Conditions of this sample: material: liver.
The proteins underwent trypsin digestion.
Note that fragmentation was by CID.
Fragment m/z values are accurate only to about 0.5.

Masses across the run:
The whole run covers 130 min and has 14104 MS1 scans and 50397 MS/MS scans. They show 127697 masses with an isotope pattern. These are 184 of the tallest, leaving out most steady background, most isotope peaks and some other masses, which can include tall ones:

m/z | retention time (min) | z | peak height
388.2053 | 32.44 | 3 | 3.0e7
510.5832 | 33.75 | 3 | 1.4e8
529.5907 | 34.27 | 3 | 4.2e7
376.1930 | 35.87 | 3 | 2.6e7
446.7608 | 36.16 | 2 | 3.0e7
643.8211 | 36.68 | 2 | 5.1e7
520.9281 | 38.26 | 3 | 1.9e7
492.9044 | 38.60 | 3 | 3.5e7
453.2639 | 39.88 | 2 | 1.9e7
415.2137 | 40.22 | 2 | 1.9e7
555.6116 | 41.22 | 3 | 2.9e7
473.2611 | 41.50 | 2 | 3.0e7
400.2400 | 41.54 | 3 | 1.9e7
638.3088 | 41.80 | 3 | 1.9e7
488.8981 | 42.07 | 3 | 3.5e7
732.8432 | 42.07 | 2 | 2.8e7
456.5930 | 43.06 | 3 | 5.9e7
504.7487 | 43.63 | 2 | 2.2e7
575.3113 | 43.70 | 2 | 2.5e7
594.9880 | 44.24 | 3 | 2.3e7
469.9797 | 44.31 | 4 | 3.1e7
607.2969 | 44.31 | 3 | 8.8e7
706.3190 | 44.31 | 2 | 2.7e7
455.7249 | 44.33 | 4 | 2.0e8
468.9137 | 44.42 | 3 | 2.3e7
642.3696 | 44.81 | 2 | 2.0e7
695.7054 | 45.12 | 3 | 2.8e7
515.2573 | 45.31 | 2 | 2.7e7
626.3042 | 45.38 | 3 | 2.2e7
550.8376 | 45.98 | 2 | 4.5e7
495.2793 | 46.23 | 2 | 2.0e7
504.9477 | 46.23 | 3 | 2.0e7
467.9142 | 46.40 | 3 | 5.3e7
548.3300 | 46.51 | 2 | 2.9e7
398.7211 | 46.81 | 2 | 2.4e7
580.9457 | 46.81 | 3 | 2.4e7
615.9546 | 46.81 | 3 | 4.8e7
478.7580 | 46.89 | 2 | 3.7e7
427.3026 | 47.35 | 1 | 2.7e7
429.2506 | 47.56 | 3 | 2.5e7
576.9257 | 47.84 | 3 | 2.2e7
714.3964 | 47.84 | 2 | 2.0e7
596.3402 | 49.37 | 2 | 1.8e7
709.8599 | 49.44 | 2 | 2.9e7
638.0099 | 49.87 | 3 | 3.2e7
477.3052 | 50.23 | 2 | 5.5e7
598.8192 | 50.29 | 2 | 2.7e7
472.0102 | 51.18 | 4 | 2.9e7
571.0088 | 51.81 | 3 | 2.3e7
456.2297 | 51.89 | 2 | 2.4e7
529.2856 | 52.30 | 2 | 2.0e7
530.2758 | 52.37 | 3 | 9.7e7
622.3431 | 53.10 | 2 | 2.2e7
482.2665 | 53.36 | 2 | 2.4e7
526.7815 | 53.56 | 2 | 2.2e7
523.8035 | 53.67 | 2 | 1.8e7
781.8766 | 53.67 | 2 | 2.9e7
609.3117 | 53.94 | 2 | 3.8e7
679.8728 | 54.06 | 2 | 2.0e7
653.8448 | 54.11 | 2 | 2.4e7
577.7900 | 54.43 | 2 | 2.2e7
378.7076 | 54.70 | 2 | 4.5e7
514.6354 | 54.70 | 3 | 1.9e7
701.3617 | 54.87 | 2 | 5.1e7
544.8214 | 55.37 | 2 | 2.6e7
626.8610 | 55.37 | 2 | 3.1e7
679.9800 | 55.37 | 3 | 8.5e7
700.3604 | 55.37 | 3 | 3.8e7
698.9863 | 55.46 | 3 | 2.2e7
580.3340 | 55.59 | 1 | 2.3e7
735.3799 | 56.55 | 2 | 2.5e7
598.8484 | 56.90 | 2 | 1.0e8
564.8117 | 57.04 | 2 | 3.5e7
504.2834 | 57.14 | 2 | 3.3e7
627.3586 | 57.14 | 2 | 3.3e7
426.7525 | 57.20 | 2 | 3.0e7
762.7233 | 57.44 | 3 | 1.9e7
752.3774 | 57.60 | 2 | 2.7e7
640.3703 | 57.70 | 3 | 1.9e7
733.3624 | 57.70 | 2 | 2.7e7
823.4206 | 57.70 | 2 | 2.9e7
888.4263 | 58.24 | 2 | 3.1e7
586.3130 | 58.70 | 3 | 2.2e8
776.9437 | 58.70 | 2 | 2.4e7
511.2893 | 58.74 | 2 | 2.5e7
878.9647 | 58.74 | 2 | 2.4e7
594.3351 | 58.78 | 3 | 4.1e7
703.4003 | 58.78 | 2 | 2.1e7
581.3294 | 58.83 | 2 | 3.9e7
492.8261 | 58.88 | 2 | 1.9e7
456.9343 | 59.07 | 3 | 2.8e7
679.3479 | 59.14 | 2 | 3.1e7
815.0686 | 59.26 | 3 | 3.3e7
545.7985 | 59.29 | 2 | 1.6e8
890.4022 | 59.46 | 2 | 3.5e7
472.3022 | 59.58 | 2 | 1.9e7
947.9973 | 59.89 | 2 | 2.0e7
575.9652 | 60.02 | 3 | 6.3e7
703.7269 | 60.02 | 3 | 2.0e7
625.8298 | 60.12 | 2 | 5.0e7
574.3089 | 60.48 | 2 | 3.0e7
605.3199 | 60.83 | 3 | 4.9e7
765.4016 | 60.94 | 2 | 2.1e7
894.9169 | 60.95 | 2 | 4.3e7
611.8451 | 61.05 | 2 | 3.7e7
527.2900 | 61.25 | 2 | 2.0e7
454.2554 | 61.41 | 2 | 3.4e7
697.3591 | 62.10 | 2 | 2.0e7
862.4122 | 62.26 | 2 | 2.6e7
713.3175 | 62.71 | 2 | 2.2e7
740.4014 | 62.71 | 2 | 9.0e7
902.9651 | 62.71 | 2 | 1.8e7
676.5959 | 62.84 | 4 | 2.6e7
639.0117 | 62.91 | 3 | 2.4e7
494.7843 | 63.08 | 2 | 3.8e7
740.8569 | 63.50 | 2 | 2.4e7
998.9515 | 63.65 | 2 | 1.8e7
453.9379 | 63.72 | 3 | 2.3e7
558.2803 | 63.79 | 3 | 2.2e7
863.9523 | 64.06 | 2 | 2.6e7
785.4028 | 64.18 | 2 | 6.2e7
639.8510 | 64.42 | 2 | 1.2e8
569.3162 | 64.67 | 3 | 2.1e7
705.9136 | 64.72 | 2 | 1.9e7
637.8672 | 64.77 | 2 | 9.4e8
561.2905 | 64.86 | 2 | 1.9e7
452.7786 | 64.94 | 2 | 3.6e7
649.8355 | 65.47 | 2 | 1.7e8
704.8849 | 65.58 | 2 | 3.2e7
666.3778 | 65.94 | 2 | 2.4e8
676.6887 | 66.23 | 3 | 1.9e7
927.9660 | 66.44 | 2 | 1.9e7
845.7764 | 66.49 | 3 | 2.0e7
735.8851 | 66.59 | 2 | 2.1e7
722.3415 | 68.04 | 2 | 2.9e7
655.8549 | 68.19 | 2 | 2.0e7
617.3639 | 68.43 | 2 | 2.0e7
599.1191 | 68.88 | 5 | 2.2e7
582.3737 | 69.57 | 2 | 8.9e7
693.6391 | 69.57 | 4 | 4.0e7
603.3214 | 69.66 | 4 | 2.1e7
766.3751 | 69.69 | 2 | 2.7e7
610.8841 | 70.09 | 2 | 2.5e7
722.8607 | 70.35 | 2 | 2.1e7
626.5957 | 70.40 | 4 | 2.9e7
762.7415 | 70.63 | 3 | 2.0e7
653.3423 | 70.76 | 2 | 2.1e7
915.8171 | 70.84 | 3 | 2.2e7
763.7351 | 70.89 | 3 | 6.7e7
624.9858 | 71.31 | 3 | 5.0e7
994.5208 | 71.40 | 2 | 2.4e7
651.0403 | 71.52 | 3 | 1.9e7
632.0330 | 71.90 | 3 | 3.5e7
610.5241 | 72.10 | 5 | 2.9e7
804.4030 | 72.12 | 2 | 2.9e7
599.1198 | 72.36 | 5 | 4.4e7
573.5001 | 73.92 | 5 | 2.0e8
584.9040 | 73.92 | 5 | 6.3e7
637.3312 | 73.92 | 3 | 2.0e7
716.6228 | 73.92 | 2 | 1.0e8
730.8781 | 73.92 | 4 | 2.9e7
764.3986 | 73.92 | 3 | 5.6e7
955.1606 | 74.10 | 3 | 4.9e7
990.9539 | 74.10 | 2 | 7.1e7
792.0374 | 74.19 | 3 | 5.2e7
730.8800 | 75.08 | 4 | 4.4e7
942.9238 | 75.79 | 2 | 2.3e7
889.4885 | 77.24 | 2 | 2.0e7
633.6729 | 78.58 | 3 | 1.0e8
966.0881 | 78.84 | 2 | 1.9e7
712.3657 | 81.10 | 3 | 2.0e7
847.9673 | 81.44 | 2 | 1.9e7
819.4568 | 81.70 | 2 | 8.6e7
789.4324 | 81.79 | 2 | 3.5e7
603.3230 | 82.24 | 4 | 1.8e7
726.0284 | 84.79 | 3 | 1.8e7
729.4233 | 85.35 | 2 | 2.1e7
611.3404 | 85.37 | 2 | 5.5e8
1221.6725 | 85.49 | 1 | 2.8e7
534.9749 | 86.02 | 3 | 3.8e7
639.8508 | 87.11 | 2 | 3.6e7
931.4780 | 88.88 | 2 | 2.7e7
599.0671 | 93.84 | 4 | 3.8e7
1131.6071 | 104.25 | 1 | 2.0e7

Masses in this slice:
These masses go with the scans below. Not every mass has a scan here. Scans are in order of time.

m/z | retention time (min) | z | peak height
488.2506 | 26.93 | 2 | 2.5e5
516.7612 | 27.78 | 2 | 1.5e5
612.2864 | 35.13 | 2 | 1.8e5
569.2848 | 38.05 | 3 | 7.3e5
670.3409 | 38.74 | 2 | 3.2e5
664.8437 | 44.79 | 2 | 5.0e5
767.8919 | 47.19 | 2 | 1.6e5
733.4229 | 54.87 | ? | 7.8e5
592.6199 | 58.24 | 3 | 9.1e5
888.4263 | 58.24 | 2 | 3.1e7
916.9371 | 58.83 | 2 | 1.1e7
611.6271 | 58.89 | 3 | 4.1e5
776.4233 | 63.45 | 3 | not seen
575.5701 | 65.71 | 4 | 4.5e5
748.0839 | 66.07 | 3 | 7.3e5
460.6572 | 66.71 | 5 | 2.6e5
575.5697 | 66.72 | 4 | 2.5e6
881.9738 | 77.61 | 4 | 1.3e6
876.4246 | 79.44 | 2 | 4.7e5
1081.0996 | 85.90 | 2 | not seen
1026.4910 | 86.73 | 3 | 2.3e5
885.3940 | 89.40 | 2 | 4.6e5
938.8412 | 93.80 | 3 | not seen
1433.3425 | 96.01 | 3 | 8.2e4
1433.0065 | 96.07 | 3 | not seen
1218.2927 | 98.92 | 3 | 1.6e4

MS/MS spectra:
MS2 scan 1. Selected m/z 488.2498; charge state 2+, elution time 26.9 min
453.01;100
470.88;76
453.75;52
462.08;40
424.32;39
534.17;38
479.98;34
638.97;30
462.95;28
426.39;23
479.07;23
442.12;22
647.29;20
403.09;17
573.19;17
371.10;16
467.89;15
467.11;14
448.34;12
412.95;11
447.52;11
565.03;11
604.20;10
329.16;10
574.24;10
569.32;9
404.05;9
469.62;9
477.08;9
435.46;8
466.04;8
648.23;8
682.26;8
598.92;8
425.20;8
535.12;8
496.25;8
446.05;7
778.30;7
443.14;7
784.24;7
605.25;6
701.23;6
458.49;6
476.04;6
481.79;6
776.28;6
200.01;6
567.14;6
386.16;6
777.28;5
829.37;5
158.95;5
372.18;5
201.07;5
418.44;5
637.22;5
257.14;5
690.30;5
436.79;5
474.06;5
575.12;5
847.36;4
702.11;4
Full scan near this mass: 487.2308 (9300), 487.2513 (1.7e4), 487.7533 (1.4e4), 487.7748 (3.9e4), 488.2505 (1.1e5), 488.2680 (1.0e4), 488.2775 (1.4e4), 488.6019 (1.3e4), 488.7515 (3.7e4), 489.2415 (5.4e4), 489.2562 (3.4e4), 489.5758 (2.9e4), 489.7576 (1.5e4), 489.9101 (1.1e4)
Ranked matches:
  GAAELMQQK: very high
Fragment matches:
424.32,y7++
534.17,y4
479.98,precursor-NH3++
479.07,precursor-H2O++
442.12,b5
647.29,y5
403.09,y3
573.19,b6
329.16,b4
648.23,y5 isotope
535.12,y4 isotope
443.14,b5 isotope
701.23,b7
776.28,y6
200.01,b3
386.16,y3-NH3
257.14,y2-H2O
847.36,y7

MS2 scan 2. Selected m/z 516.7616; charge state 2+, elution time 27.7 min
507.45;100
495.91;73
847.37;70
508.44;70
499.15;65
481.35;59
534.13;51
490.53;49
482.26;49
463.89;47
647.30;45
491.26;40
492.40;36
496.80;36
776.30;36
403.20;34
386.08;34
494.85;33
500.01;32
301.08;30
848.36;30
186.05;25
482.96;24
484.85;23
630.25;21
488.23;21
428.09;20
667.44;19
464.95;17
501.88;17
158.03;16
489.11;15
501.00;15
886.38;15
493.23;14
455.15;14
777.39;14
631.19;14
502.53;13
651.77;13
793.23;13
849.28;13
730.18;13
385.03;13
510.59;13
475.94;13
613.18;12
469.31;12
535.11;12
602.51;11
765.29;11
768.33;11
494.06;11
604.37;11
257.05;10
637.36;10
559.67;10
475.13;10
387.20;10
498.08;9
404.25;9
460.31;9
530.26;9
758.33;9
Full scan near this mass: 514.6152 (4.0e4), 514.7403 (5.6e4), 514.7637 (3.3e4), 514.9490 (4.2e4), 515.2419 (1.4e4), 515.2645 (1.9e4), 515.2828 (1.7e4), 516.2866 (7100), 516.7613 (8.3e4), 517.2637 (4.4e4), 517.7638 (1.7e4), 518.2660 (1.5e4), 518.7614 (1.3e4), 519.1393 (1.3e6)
Ranked matches:
  (cam)-GAAELMQQK: very low
Fragment matches:
507.45,precursor-H2O++
847.37,y7
499.15,b5
534.13,y4
647.30,y5
776.30,y6
403.20,y3
386.08,b4
848.36,y7 isotope
186.05,b2
630.25,b6
158.03,a2
886.38,b8
777.39,y6 isotope
535.11,y4 isotope
257.05,b3
387.20,b4 isotope
404.25,y3 isotope
758.33,b7

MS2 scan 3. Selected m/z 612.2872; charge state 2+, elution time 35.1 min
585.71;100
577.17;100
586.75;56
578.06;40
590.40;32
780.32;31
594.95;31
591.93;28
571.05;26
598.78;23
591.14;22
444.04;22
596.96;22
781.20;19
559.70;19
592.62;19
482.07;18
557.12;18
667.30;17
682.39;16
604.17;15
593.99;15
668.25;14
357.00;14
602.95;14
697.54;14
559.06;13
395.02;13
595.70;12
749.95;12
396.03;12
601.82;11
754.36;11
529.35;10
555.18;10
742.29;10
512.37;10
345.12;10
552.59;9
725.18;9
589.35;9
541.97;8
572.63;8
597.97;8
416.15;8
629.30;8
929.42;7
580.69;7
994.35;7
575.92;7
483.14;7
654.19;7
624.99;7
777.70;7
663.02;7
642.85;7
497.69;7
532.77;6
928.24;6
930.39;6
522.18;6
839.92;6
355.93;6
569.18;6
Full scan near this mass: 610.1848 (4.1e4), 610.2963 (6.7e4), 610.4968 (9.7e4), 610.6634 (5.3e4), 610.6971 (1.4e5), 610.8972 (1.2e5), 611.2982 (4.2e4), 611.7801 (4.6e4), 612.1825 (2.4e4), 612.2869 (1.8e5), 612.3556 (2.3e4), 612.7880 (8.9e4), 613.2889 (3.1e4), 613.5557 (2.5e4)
Ranked matches:
  (cam)-GDDVINASGYR: very low
Fragment matches:
780.32,y7
444.04,b4
781.20,y7 isotope
482.07,y4
557.12,b5
667.30,y6
395.02,y3
555.18,y10++
742.29,b7
345.12,b3
725.18,b7-NH3
416.15,a4
994.35,y9
483.14,y4 isotope
654.19,b6-NH3
497.69,y9++

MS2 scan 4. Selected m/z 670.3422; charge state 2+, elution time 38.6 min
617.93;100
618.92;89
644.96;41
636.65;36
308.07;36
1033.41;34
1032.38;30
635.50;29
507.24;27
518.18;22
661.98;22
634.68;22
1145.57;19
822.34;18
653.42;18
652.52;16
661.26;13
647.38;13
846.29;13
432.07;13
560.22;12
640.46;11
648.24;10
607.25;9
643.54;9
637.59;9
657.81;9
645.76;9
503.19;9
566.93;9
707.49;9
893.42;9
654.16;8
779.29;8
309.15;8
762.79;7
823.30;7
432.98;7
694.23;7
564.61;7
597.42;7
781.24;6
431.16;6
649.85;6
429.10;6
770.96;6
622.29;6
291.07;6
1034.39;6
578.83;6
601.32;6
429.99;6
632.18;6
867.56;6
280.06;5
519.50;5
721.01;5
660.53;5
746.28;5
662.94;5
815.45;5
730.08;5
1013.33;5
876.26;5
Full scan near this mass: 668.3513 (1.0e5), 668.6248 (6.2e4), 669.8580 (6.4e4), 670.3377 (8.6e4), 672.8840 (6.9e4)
Ranked matches:
  (cam)-HLWNVDVQGSK: low
  H(cam)LWNVDVQGSK: very low
The fragments leave the site open.
Fragment matches under the best match:
308.07,b2
1032.38,y9
518.18,y5
1145.57,y10
822.34,b6
661.26,precursor-H2O++
846.29,y8
893.42,a7
823.30,b6 isotope
291.07,y3
280.06,a2

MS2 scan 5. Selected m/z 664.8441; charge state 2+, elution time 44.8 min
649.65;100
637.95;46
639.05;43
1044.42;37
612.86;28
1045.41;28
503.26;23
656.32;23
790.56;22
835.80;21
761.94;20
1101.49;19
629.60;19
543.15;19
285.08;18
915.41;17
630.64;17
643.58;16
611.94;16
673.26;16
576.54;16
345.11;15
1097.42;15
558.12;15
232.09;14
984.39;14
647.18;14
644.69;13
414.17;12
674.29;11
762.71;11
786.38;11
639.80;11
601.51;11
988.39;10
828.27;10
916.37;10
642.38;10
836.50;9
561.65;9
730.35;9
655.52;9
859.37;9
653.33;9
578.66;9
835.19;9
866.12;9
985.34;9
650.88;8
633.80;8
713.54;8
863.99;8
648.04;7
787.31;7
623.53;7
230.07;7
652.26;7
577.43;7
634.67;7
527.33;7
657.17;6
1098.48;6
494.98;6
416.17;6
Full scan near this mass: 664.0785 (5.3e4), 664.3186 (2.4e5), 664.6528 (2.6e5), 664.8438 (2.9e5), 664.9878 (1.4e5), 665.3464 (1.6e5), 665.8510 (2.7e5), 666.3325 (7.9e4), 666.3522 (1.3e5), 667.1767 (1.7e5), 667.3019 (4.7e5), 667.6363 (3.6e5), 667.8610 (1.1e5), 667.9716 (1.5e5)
Ranked matches:
  (cam)-VQEEIDNVIGR: moderate
Fragment matches:
1044.42,y9
1045.41,y9 isotope
543.15,b4
285.08,b2
915.41,y8
673.26,y6
345.11,y3
1097.42,b9
558.12,y5
232.09,y2
984.39,b8
414.17,b3
786.38,y7
916.37,y8 isotope
985.34,b8 isotope
787.31,y7 isotope
1098.48,b9 isotope

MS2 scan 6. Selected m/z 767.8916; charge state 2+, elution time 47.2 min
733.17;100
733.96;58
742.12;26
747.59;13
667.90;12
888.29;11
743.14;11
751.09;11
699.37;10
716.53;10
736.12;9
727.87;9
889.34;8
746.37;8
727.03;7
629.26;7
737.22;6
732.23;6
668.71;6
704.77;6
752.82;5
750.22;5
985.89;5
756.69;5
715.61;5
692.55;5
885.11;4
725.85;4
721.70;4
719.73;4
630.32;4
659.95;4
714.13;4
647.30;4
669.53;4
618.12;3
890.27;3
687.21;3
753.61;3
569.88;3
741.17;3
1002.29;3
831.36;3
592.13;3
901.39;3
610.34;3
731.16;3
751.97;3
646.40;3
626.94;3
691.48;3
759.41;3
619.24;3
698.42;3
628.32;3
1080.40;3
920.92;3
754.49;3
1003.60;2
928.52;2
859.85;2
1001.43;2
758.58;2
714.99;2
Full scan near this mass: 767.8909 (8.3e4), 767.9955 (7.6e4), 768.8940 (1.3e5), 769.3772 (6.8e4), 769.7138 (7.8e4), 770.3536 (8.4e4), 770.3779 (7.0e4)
Ranked matches: no reliable match

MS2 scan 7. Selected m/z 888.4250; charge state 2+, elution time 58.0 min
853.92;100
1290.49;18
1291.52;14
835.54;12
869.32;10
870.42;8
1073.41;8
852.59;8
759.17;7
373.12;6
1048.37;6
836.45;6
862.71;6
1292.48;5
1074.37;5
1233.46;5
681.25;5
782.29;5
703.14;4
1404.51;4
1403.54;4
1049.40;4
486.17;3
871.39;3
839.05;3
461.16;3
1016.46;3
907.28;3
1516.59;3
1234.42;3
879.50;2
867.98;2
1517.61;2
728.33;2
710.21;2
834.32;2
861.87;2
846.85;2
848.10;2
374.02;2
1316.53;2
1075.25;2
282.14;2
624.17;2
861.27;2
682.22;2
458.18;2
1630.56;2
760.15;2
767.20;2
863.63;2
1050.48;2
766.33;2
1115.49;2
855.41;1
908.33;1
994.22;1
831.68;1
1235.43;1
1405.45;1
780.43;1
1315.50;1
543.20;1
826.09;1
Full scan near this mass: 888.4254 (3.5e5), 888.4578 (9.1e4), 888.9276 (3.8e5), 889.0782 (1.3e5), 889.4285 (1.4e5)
Ranked matches:
  VC(cam)LIGC(cam)GFSTGYGSAVK: very high
Fragment matches:
1290.49,y13
1291.52,y13 isotope
869.32,y9
1073.41,y11
373.12,b3
1074.37,y11 isotope
1233.46,y12
681.25,y7
782.29,y8
703.14,b6
1404.51,y14 isotope
1403.54,y14
486.17,b4
461.16,y5
1016.46,y10
907.28,b8
1516.59,y15
1234.42,y12 isotope
1517.61,y15 isotope
374.02,b3 isotope
682.22,y7 isotope
908.33,b8 isotope
1315.50,b12
543.20,b5

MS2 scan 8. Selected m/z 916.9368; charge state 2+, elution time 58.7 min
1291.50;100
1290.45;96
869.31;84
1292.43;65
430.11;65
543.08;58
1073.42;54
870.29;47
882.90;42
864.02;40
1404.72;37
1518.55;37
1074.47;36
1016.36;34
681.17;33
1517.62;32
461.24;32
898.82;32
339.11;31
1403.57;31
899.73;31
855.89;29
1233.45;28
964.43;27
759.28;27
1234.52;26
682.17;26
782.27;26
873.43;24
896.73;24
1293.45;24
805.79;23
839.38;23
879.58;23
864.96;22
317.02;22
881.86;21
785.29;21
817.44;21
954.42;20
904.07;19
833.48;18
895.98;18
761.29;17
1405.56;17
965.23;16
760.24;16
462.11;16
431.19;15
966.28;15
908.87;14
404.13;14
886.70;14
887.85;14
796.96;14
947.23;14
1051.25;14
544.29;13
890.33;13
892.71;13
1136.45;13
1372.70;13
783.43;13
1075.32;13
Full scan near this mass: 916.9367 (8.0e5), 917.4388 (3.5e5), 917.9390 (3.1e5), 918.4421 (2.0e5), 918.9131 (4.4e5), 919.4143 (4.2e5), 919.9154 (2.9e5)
Relative to scan 7, the neutral mass is about 57.02 Da heavier. Recurring here: that scan's y7, y8, y9, y10, y11, y12, y13 and y14. Shifted by that mass: scan 7's b3 to 430.11, b4 to 543.08, b6 to 760.24, b8 to 964.43.
Ranked matches:
  (cam)-VC(cam)LIGC(cam)GFSTGYGSAVK: high
Fragment matches:
1290.45,y13
869.31,y9
430.11,b3
543.08,b4
1073.42,y11
870.29,y9 isotope
1074.47,y11 isotope
1016.36,y10
681.17,y7
461.24,y5
1403.57,y14
1233.45,y12
964.43,b8
1234.52,y12 isotope
782.27,y8
317.02,b2 or y3
965.23,b8 isotope
760.24,b6
431.19,b3 isotope
404.13,y4
1051.25,b9
783.43,y8 isotope

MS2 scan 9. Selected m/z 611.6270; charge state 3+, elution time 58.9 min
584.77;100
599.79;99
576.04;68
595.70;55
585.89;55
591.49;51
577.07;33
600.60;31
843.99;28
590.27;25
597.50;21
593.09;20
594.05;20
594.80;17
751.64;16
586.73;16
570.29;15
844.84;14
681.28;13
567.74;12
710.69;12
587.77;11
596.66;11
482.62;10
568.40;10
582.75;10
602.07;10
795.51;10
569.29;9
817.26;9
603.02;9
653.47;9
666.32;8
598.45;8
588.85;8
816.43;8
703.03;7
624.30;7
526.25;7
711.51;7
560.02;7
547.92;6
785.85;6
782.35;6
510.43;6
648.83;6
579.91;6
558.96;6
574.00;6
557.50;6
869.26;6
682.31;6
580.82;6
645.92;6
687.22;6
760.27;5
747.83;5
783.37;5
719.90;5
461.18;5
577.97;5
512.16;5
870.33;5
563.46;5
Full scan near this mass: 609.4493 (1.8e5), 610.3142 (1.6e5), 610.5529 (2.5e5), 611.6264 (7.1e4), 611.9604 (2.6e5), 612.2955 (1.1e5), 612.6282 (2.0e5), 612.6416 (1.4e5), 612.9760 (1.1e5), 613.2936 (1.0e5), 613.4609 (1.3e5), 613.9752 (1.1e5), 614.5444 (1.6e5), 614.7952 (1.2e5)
Ranked matches:
  (cam)-VC(cam)LIGC(cam)GFSTGYGSAVK: very low
Fragment matches:
843.99,b16++
681.28,y7
817.26,b7
624.30,y6
782.35,y8
682.31,y7 isotope
645.92,y13++
760.27,b6
461.18,y5

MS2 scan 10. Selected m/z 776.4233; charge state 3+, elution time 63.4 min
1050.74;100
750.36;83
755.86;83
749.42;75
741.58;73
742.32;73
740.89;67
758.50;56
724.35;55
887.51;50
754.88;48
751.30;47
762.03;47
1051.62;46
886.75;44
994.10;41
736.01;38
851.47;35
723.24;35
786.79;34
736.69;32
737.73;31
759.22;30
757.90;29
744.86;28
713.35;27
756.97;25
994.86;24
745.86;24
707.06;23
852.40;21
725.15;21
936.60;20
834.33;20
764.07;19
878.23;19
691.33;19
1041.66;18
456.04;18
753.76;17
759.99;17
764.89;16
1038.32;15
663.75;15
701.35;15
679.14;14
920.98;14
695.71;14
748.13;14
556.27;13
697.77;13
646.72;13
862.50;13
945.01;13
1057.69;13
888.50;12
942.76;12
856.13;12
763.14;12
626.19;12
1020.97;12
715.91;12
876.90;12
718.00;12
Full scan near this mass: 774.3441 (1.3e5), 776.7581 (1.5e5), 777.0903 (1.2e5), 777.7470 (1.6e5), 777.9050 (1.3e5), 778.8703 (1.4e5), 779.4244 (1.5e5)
Ranked matches:
  (cam)-AVLDVAETGTEAAAATGVIGGIRK: very low
Fragment matches:
1050.74,y22++
742.32,y7
994.10,y21++
851.47,y18++
786.79,y17++
736.69,y16++
936.60,y20++
679.14,b14++

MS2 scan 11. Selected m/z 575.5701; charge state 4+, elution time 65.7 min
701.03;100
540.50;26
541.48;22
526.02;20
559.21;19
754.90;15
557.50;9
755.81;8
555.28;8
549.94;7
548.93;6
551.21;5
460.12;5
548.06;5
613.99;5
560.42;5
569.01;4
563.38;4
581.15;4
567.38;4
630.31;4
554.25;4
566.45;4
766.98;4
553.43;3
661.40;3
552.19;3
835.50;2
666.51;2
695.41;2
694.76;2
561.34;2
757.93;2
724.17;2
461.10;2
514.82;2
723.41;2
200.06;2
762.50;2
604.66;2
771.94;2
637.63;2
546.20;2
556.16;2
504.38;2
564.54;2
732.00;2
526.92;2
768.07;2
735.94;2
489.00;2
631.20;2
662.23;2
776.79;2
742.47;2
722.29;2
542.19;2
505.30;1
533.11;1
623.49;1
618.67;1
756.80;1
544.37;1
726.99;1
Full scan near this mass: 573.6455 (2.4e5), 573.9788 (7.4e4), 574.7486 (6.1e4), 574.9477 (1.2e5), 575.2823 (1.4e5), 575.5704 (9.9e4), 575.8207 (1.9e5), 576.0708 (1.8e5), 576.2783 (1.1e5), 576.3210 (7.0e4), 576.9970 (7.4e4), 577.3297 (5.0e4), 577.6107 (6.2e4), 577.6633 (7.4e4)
Ranked matches: no peptide assigned

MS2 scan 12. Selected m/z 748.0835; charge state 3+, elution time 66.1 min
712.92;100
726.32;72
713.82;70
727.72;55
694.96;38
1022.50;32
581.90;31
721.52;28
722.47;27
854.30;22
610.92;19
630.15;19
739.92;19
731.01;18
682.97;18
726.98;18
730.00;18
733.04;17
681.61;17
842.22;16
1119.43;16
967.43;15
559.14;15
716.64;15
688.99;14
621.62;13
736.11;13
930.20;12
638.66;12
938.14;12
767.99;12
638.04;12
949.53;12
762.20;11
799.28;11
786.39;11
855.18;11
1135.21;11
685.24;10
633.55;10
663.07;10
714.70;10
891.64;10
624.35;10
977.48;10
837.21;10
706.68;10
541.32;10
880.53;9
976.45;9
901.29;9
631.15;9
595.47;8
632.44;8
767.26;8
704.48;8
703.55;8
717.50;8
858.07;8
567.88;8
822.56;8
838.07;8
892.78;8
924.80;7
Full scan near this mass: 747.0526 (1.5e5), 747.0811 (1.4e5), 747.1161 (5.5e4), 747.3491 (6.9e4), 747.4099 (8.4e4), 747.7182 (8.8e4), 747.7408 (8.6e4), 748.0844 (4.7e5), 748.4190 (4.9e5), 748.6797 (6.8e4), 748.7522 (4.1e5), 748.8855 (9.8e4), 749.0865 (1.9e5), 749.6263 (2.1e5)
Ranked matches:
  AQPIRWSHWILSHAVALTR: very high
Fragment matches:
694.96,b11++
1022.50,y17++
581.90,b9++
854.30,y8
630.15,y6
842.22,b14++
967.43,y9
559.14,y5
855.18,y8 isotope
976.45,b8
631.15,y6 isotope
767.26,y7

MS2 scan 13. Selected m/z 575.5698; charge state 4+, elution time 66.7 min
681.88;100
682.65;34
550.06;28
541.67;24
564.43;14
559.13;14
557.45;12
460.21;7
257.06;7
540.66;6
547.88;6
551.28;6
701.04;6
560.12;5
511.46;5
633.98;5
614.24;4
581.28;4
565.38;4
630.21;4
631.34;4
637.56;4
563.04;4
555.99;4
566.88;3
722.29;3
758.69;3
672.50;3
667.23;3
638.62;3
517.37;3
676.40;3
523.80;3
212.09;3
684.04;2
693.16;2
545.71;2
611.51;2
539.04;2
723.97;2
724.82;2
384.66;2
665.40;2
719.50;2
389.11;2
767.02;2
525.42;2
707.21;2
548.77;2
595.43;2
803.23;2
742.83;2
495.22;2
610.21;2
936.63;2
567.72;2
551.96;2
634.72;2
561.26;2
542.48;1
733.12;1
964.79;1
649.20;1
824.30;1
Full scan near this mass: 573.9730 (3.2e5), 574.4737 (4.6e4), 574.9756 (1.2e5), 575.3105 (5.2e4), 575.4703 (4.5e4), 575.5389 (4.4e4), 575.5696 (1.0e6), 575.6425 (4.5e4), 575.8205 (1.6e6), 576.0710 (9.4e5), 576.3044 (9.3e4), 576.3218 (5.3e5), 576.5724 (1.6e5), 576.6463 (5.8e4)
Ranked matches:
  (cam)-AQPIRWSHWILSHAVALTR: moderate
Fragment matches:
681.88,y17+++
559.13,y5
557.45,b13+++
460.21,y4
257.06,b2
540.66,y10++
560.12,y5 isotope
633.98,y11++
630.21,y6

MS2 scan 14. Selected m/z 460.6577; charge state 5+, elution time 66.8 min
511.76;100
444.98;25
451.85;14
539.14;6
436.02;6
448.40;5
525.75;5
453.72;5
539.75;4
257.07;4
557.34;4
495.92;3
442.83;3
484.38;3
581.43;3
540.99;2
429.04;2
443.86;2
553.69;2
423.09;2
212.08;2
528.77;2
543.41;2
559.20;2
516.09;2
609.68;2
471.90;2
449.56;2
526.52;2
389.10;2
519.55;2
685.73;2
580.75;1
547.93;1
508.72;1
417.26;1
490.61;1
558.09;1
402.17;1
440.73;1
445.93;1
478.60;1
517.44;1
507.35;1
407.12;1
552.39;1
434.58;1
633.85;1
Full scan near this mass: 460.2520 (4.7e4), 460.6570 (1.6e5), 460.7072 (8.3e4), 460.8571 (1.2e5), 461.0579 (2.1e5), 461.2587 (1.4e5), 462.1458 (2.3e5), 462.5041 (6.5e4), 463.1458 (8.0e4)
Ranked matches:
  (cam)-AQPIRWSHWILSHAVALTR: moderate
Fragment matches:
511.76,b12+++
444.98,b10+++
257.07,b2
484.38,y9++

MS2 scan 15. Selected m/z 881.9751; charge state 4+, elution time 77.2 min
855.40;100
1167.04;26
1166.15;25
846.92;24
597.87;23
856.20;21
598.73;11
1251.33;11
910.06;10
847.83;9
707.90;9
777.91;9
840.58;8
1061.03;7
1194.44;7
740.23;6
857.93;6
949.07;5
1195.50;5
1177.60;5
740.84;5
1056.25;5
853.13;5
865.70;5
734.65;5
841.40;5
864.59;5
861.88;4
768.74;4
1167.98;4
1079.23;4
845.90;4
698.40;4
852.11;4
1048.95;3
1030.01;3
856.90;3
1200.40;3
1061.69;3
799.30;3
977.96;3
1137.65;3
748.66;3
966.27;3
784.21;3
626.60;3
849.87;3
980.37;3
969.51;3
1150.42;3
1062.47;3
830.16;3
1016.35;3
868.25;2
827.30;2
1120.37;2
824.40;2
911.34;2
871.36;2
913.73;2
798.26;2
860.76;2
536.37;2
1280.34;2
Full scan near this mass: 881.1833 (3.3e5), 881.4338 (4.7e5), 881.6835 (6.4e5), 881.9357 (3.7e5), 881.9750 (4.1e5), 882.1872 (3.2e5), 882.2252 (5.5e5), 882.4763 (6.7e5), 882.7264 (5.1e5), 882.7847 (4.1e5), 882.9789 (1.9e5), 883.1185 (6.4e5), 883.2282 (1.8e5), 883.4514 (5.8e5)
Ranked matches:
  (cam)-GENLSLVVHGPGDIRLENYPIPELGPNDVLLK: very low
  GENLSLVVH(cam)GPGDIRLENYPIPELGPNDVLLK: very low
  GENLSLVVHGPGD(cam)IRLENYPIPELGPNDVLLK: very low
The fragments leave the site open.
Fragment matches under the best match:
855.40,y8
1166.15,b21++
597.87,y11++
1251.33,y23-H2O++
910.06,b25+++
707.90,b19+++
777.91,b21+++

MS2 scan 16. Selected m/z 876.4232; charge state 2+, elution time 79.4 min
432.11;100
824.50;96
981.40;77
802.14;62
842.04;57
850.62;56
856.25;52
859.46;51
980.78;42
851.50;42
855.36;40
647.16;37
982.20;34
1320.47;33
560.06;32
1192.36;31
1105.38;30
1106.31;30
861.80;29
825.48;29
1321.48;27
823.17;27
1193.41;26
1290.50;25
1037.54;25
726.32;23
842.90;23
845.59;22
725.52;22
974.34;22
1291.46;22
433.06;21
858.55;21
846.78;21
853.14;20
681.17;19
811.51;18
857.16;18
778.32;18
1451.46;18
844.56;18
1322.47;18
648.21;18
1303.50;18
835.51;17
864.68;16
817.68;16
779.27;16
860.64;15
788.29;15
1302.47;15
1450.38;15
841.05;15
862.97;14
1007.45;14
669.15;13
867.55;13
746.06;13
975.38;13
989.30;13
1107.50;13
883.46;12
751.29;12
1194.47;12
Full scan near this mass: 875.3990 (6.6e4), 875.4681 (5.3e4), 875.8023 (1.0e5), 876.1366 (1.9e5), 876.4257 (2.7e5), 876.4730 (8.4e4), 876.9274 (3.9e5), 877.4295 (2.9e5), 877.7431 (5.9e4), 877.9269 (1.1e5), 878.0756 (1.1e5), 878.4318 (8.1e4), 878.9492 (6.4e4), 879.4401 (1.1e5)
Ranked matches:
  (cam)-GLELYLDLMSQPC(cam)R: very low
Fragment matches:
432.11,y3
647.16,y5
1320.47,b11
560.06,y4
1192.36,b10
1105.38,b9
1321.48,b11 isotope
1193.41,b10 isotope
974.34,b8
433.06,y3 isotope
778.32,y6
648.21,y5 isotope
1303.50,b11-NH3
1302.47,b11-H2O
867.55,precursor-H2O++
975.38,b8 isotope
989.30,y8-NH3

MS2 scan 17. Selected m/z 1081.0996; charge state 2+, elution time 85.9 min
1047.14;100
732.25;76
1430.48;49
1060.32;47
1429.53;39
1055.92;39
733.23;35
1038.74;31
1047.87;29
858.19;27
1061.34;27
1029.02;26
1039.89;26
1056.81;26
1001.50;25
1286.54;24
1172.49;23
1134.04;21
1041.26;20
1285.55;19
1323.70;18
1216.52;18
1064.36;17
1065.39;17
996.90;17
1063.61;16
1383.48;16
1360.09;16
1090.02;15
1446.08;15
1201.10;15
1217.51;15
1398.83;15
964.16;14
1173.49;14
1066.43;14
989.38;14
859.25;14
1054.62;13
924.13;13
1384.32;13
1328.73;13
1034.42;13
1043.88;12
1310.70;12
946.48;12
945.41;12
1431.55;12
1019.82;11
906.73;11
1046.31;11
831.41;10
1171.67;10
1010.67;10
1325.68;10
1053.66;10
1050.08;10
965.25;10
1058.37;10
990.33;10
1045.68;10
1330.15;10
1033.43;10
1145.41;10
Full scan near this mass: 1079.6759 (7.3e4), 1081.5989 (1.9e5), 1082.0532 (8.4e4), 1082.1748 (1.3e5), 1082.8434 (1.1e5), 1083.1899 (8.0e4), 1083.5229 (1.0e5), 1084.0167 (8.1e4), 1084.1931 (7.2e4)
Ranked matches:
  (cam)-VYQIDTVINLNVPFEVIK: very low
Fragment matches:
732.25,y6
1429.53,b12
733.23,y6 isotope
858.19,b7-H2O
1172.49,y10
1285.55,y11
1216.52,b10
1217.51,b10 isotope
1173.49,y10 isotope
989.38,b8
945.41,y8
831.41,y7
1058.37,y9
990.33,b8 isotope

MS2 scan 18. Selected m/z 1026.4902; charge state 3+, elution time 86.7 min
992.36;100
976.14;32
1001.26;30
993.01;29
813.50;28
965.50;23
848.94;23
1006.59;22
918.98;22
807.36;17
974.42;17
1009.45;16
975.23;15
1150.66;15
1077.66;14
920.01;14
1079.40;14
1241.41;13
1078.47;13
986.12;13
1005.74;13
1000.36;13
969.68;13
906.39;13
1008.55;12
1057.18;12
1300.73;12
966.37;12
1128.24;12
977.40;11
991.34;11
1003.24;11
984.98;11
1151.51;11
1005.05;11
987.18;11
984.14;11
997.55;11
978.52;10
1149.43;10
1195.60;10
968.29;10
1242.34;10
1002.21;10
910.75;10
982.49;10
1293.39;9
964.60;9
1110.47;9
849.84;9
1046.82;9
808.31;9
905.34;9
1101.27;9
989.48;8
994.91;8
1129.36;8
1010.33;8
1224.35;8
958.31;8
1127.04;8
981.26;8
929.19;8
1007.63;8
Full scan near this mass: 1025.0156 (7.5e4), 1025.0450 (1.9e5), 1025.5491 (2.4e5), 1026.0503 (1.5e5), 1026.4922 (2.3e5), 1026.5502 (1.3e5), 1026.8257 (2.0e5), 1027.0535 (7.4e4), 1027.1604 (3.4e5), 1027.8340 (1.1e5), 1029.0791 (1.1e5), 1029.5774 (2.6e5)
Ranked matches:
  LSDFGQETSYIEDNSNQN(deam)GAVSLIFSLK: moderate
Fragment matches:
918.98,y17++
807.36,y7
1241.41,b11
906.39,y8
1057.18,y19++
1128.24,b10
977.40,y9
1149.43,y11
1242.34,b11 isotope
808.31,y7 isotope
1129.36,b10 isotope

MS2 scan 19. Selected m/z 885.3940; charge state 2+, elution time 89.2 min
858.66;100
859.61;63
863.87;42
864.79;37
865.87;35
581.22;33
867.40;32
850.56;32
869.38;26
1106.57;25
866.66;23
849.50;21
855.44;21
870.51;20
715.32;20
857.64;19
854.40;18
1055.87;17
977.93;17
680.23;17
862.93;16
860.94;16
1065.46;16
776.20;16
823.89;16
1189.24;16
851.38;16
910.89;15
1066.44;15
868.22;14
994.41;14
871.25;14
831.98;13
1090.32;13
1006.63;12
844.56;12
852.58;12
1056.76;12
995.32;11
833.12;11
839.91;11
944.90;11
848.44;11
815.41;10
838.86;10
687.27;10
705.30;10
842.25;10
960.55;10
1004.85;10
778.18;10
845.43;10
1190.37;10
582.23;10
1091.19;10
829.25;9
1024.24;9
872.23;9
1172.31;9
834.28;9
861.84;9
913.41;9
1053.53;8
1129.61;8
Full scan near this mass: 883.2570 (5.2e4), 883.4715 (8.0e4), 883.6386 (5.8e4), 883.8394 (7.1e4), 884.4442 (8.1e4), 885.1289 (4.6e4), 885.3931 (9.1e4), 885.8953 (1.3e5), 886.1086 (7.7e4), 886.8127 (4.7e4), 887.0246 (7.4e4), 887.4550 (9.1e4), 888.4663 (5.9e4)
Ranked matches:
  (cam)-DC(cam)GEDAAQWVSSFLK: very low
Fragment matches:
581.22,y5
680.23,y6
1065.46,y9
776.20,b7
994.41,y8
1090.32,b9
995.32,y8 isotope
582.23,y5 isotope
1091.19,b9 isotope
1172.31,b10-NH3

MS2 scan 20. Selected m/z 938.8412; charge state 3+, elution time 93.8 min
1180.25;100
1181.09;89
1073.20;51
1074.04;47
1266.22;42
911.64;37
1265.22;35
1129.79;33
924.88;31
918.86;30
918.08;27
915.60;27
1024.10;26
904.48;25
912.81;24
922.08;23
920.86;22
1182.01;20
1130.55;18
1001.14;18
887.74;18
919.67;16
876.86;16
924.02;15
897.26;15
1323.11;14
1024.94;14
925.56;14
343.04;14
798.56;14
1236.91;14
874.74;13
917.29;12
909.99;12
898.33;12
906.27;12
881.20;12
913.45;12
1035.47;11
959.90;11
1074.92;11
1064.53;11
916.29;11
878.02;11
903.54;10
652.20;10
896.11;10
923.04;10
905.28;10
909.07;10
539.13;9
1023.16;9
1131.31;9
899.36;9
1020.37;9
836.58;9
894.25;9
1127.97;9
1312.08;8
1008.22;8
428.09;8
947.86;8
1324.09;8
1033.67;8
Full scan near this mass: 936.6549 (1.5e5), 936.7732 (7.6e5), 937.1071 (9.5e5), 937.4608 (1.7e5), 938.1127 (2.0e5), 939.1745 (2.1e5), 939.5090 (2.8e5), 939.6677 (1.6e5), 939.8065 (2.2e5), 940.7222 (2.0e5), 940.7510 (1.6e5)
Ranked matches:
  (cam)-IDGITIVQSLAIMEYLEETRPIPR: very low
Fragment matches:
1180.25,y20++
1073.20,y18++
1265.22,y22++
1129.79,y19++
1323.11,y23++
343.04,b3
1236.91,y21++
909.99,b16++
959.90,y16++
916.29,y15++

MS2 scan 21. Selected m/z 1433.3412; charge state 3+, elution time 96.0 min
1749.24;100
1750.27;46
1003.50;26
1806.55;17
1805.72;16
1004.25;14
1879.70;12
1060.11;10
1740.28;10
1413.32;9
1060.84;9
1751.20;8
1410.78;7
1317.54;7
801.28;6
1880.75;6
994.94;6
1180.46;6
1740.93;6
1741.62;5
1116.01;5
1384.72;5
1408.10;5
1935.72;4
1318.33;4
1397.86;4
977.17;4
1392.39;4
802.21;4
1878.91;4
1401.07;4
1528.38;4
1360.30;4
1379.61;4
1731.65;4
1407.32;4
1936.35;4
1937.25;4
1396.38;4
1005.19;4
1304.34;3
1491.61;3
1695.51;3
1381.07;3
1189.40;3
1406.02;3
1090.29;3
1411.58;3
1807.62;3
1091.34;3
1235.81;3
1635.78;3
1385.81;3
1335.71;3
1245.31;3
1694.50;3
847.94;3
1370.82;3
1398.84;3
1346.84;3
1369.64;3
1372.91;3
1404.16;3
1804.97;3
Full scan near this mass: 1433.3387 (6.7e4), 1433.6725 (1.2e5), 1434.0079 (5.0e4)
Ranked matches:
  LQGELFLPEC(cam)QYWGSELQLPTLNFEDVLNDDDHAYK selected as M+1: high
Fragment matches:
1749.24,y29++
1003.50,y17++
1805.72,y30++
1060.11,y18++
1740.28,y29-NH3++ or y29-H2O++
1878.91,y31++
1491.61,y25++
1189.40,y10
1635.78,y27++
1245.31,y21++

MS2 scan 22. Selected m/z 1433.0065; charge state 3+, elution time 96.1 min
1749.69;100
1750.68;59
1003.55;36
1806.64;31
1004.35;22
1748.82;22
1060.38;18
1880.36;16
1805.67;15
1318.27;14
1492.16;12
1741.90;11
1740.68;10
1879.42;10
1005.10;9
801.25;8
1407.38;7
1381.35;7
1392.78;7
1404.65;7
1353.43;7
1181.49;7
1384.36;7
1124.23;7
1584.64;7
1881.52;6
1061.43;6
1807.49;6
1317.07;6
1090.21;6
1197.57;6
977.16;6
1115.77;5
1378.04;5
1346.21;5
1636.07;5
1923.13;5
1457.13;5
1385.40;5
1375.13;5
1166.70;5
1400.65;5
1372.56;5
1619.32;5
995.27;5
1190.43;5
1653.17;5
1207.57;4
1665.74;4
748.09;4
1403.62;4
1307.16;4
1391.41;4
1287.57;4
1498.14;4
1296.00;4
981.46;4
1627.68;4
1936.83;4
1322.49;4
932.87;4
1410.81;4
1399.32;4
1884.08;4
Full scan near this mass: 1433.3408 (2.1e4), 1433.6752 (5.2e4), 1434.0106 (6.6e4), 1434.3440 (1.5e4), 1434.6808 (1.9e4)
Ranked matches:
  LQGELFLPEC(cam)QYWGSELQLPTLNFEDVLNDDDHAYK: high
Fragment matches:
1003.55,y17++
1748.82,y29++
1060.38,y18++
1805.67,y30++
1492.16,y25++
1124.23,y19++
1317.07,y23++

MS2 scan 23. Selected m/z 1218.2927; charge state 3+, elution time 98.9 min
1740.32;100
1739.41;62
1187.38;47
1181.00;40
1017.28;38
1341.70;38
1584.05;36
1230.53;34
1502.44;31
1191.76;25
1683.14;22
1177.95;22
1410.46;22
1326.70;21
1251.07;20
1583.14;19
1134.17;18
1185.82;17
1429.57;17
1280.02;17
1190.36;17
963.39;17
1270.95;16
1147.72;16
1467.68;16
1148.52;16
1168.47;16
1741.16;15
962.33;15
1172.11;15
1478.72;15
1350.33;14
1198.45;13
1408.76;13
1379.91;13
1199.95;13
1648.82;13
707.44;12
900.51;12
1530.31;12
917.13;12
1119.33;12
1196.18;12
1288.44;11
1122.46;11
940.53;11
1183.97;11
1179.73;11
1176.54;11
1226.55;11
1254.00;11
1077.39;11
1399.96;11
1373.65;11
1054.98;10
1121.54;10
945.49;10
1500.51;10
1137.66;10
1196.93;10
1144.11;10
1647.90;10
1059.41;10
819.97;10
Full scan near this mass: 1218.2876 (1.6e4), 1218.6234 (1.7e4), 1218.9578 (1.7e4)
Ranked matches:
  LSFFFDFKGPSIALDTAC(cam)SSSLLALQNAYQAIR selected as M+1: low
Fragment matches:
1739.41,b32++
1683.14,b31++
1583.14,b29++
1190.36,y22++
963.39,y8
1147.72,y10
917.13,y26+++
1373.65,y12
945.49,y8-H2O
1196.93,b22++

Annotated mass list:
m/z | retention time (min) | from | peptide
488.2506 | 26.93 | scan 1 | GAAELMQQK
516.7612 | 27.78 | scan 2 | (cam)-GAAELMQQK (only a guess)
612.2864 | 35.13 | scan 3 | (cam)-GDDVINASGYR (only a guess)
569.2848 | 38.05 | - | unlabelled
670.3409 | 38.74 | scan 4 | (cam)-HLWNVDVQGSK (uncertain)
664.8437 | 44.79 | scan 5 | (cam)-VQEEIDNVIGR (uncertain)
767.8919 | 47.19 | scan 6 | unlabelled
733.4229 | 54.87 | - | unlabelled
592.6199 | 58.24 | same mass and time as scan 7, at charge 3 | VC(cam)LIGC(cam)GFSTGYGSAVK
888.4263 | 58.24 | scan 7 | VC(cam)LIGC(cam)GFSTGYGSAVK
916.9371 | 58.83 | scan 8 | (cam)-VC(cam)LIGC(cam)GFSTGYGSAVK
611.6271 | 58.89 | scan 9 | (cam)-VC(cam)LIGC(cam)GFSTGYGSAVK (only a guess)
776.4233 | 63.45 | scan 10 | (cam)-AVLDVAETGTEAAAATGVIGGIRK (only a guess)
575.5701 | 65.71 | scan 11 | unlabelled
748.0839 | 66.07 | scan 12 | AQPIRWSHWILSHAVALTR
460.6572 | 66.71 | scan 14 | (cam)-AQPIRWSHWILSHAVALTR (uncertain)
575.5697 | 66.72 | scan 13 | (cam)-AQPIRWSHWILSHAVALTR (uncertain)
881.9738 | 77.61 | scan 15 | (cam)-GENLSLVVHGPGDIRLENYPIPELGPNDVLLK (only a guess)
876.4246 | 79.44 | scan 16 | (cam)-GLELYLDLMSQPC(cam)R (only a guess)
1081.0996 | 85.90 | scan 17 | (cam)-VYQIDTVINLNVPFEVIK (only a guess)
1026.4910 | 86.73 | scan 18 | LSDFGQETSYIEDNSNQN(deam)GAVSLIFSLK (uncertain)
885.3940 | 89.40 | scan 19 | (cam)-DC(cam)GEDAAQWVSSFLK (only a guess)
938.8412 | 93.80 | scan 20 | (cam)-IDGITIVQSLAIMEYLEETRPIPR (only a guess)
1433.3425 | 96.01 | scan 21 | LQGELFLPEC(cam)QYWGSELQLPTLNFEDVLNDDDHAYK selected as M+1
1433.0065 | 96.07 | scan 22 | LQGELFLPEC(cam)QYWGSELQLPTLNFEDVLNDDDHAYK
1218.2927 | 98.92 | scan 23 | LSFFFDFKGPSIALDTAC(cam)SSSLLALQNAYQAIR selected as M+1 (only a guess)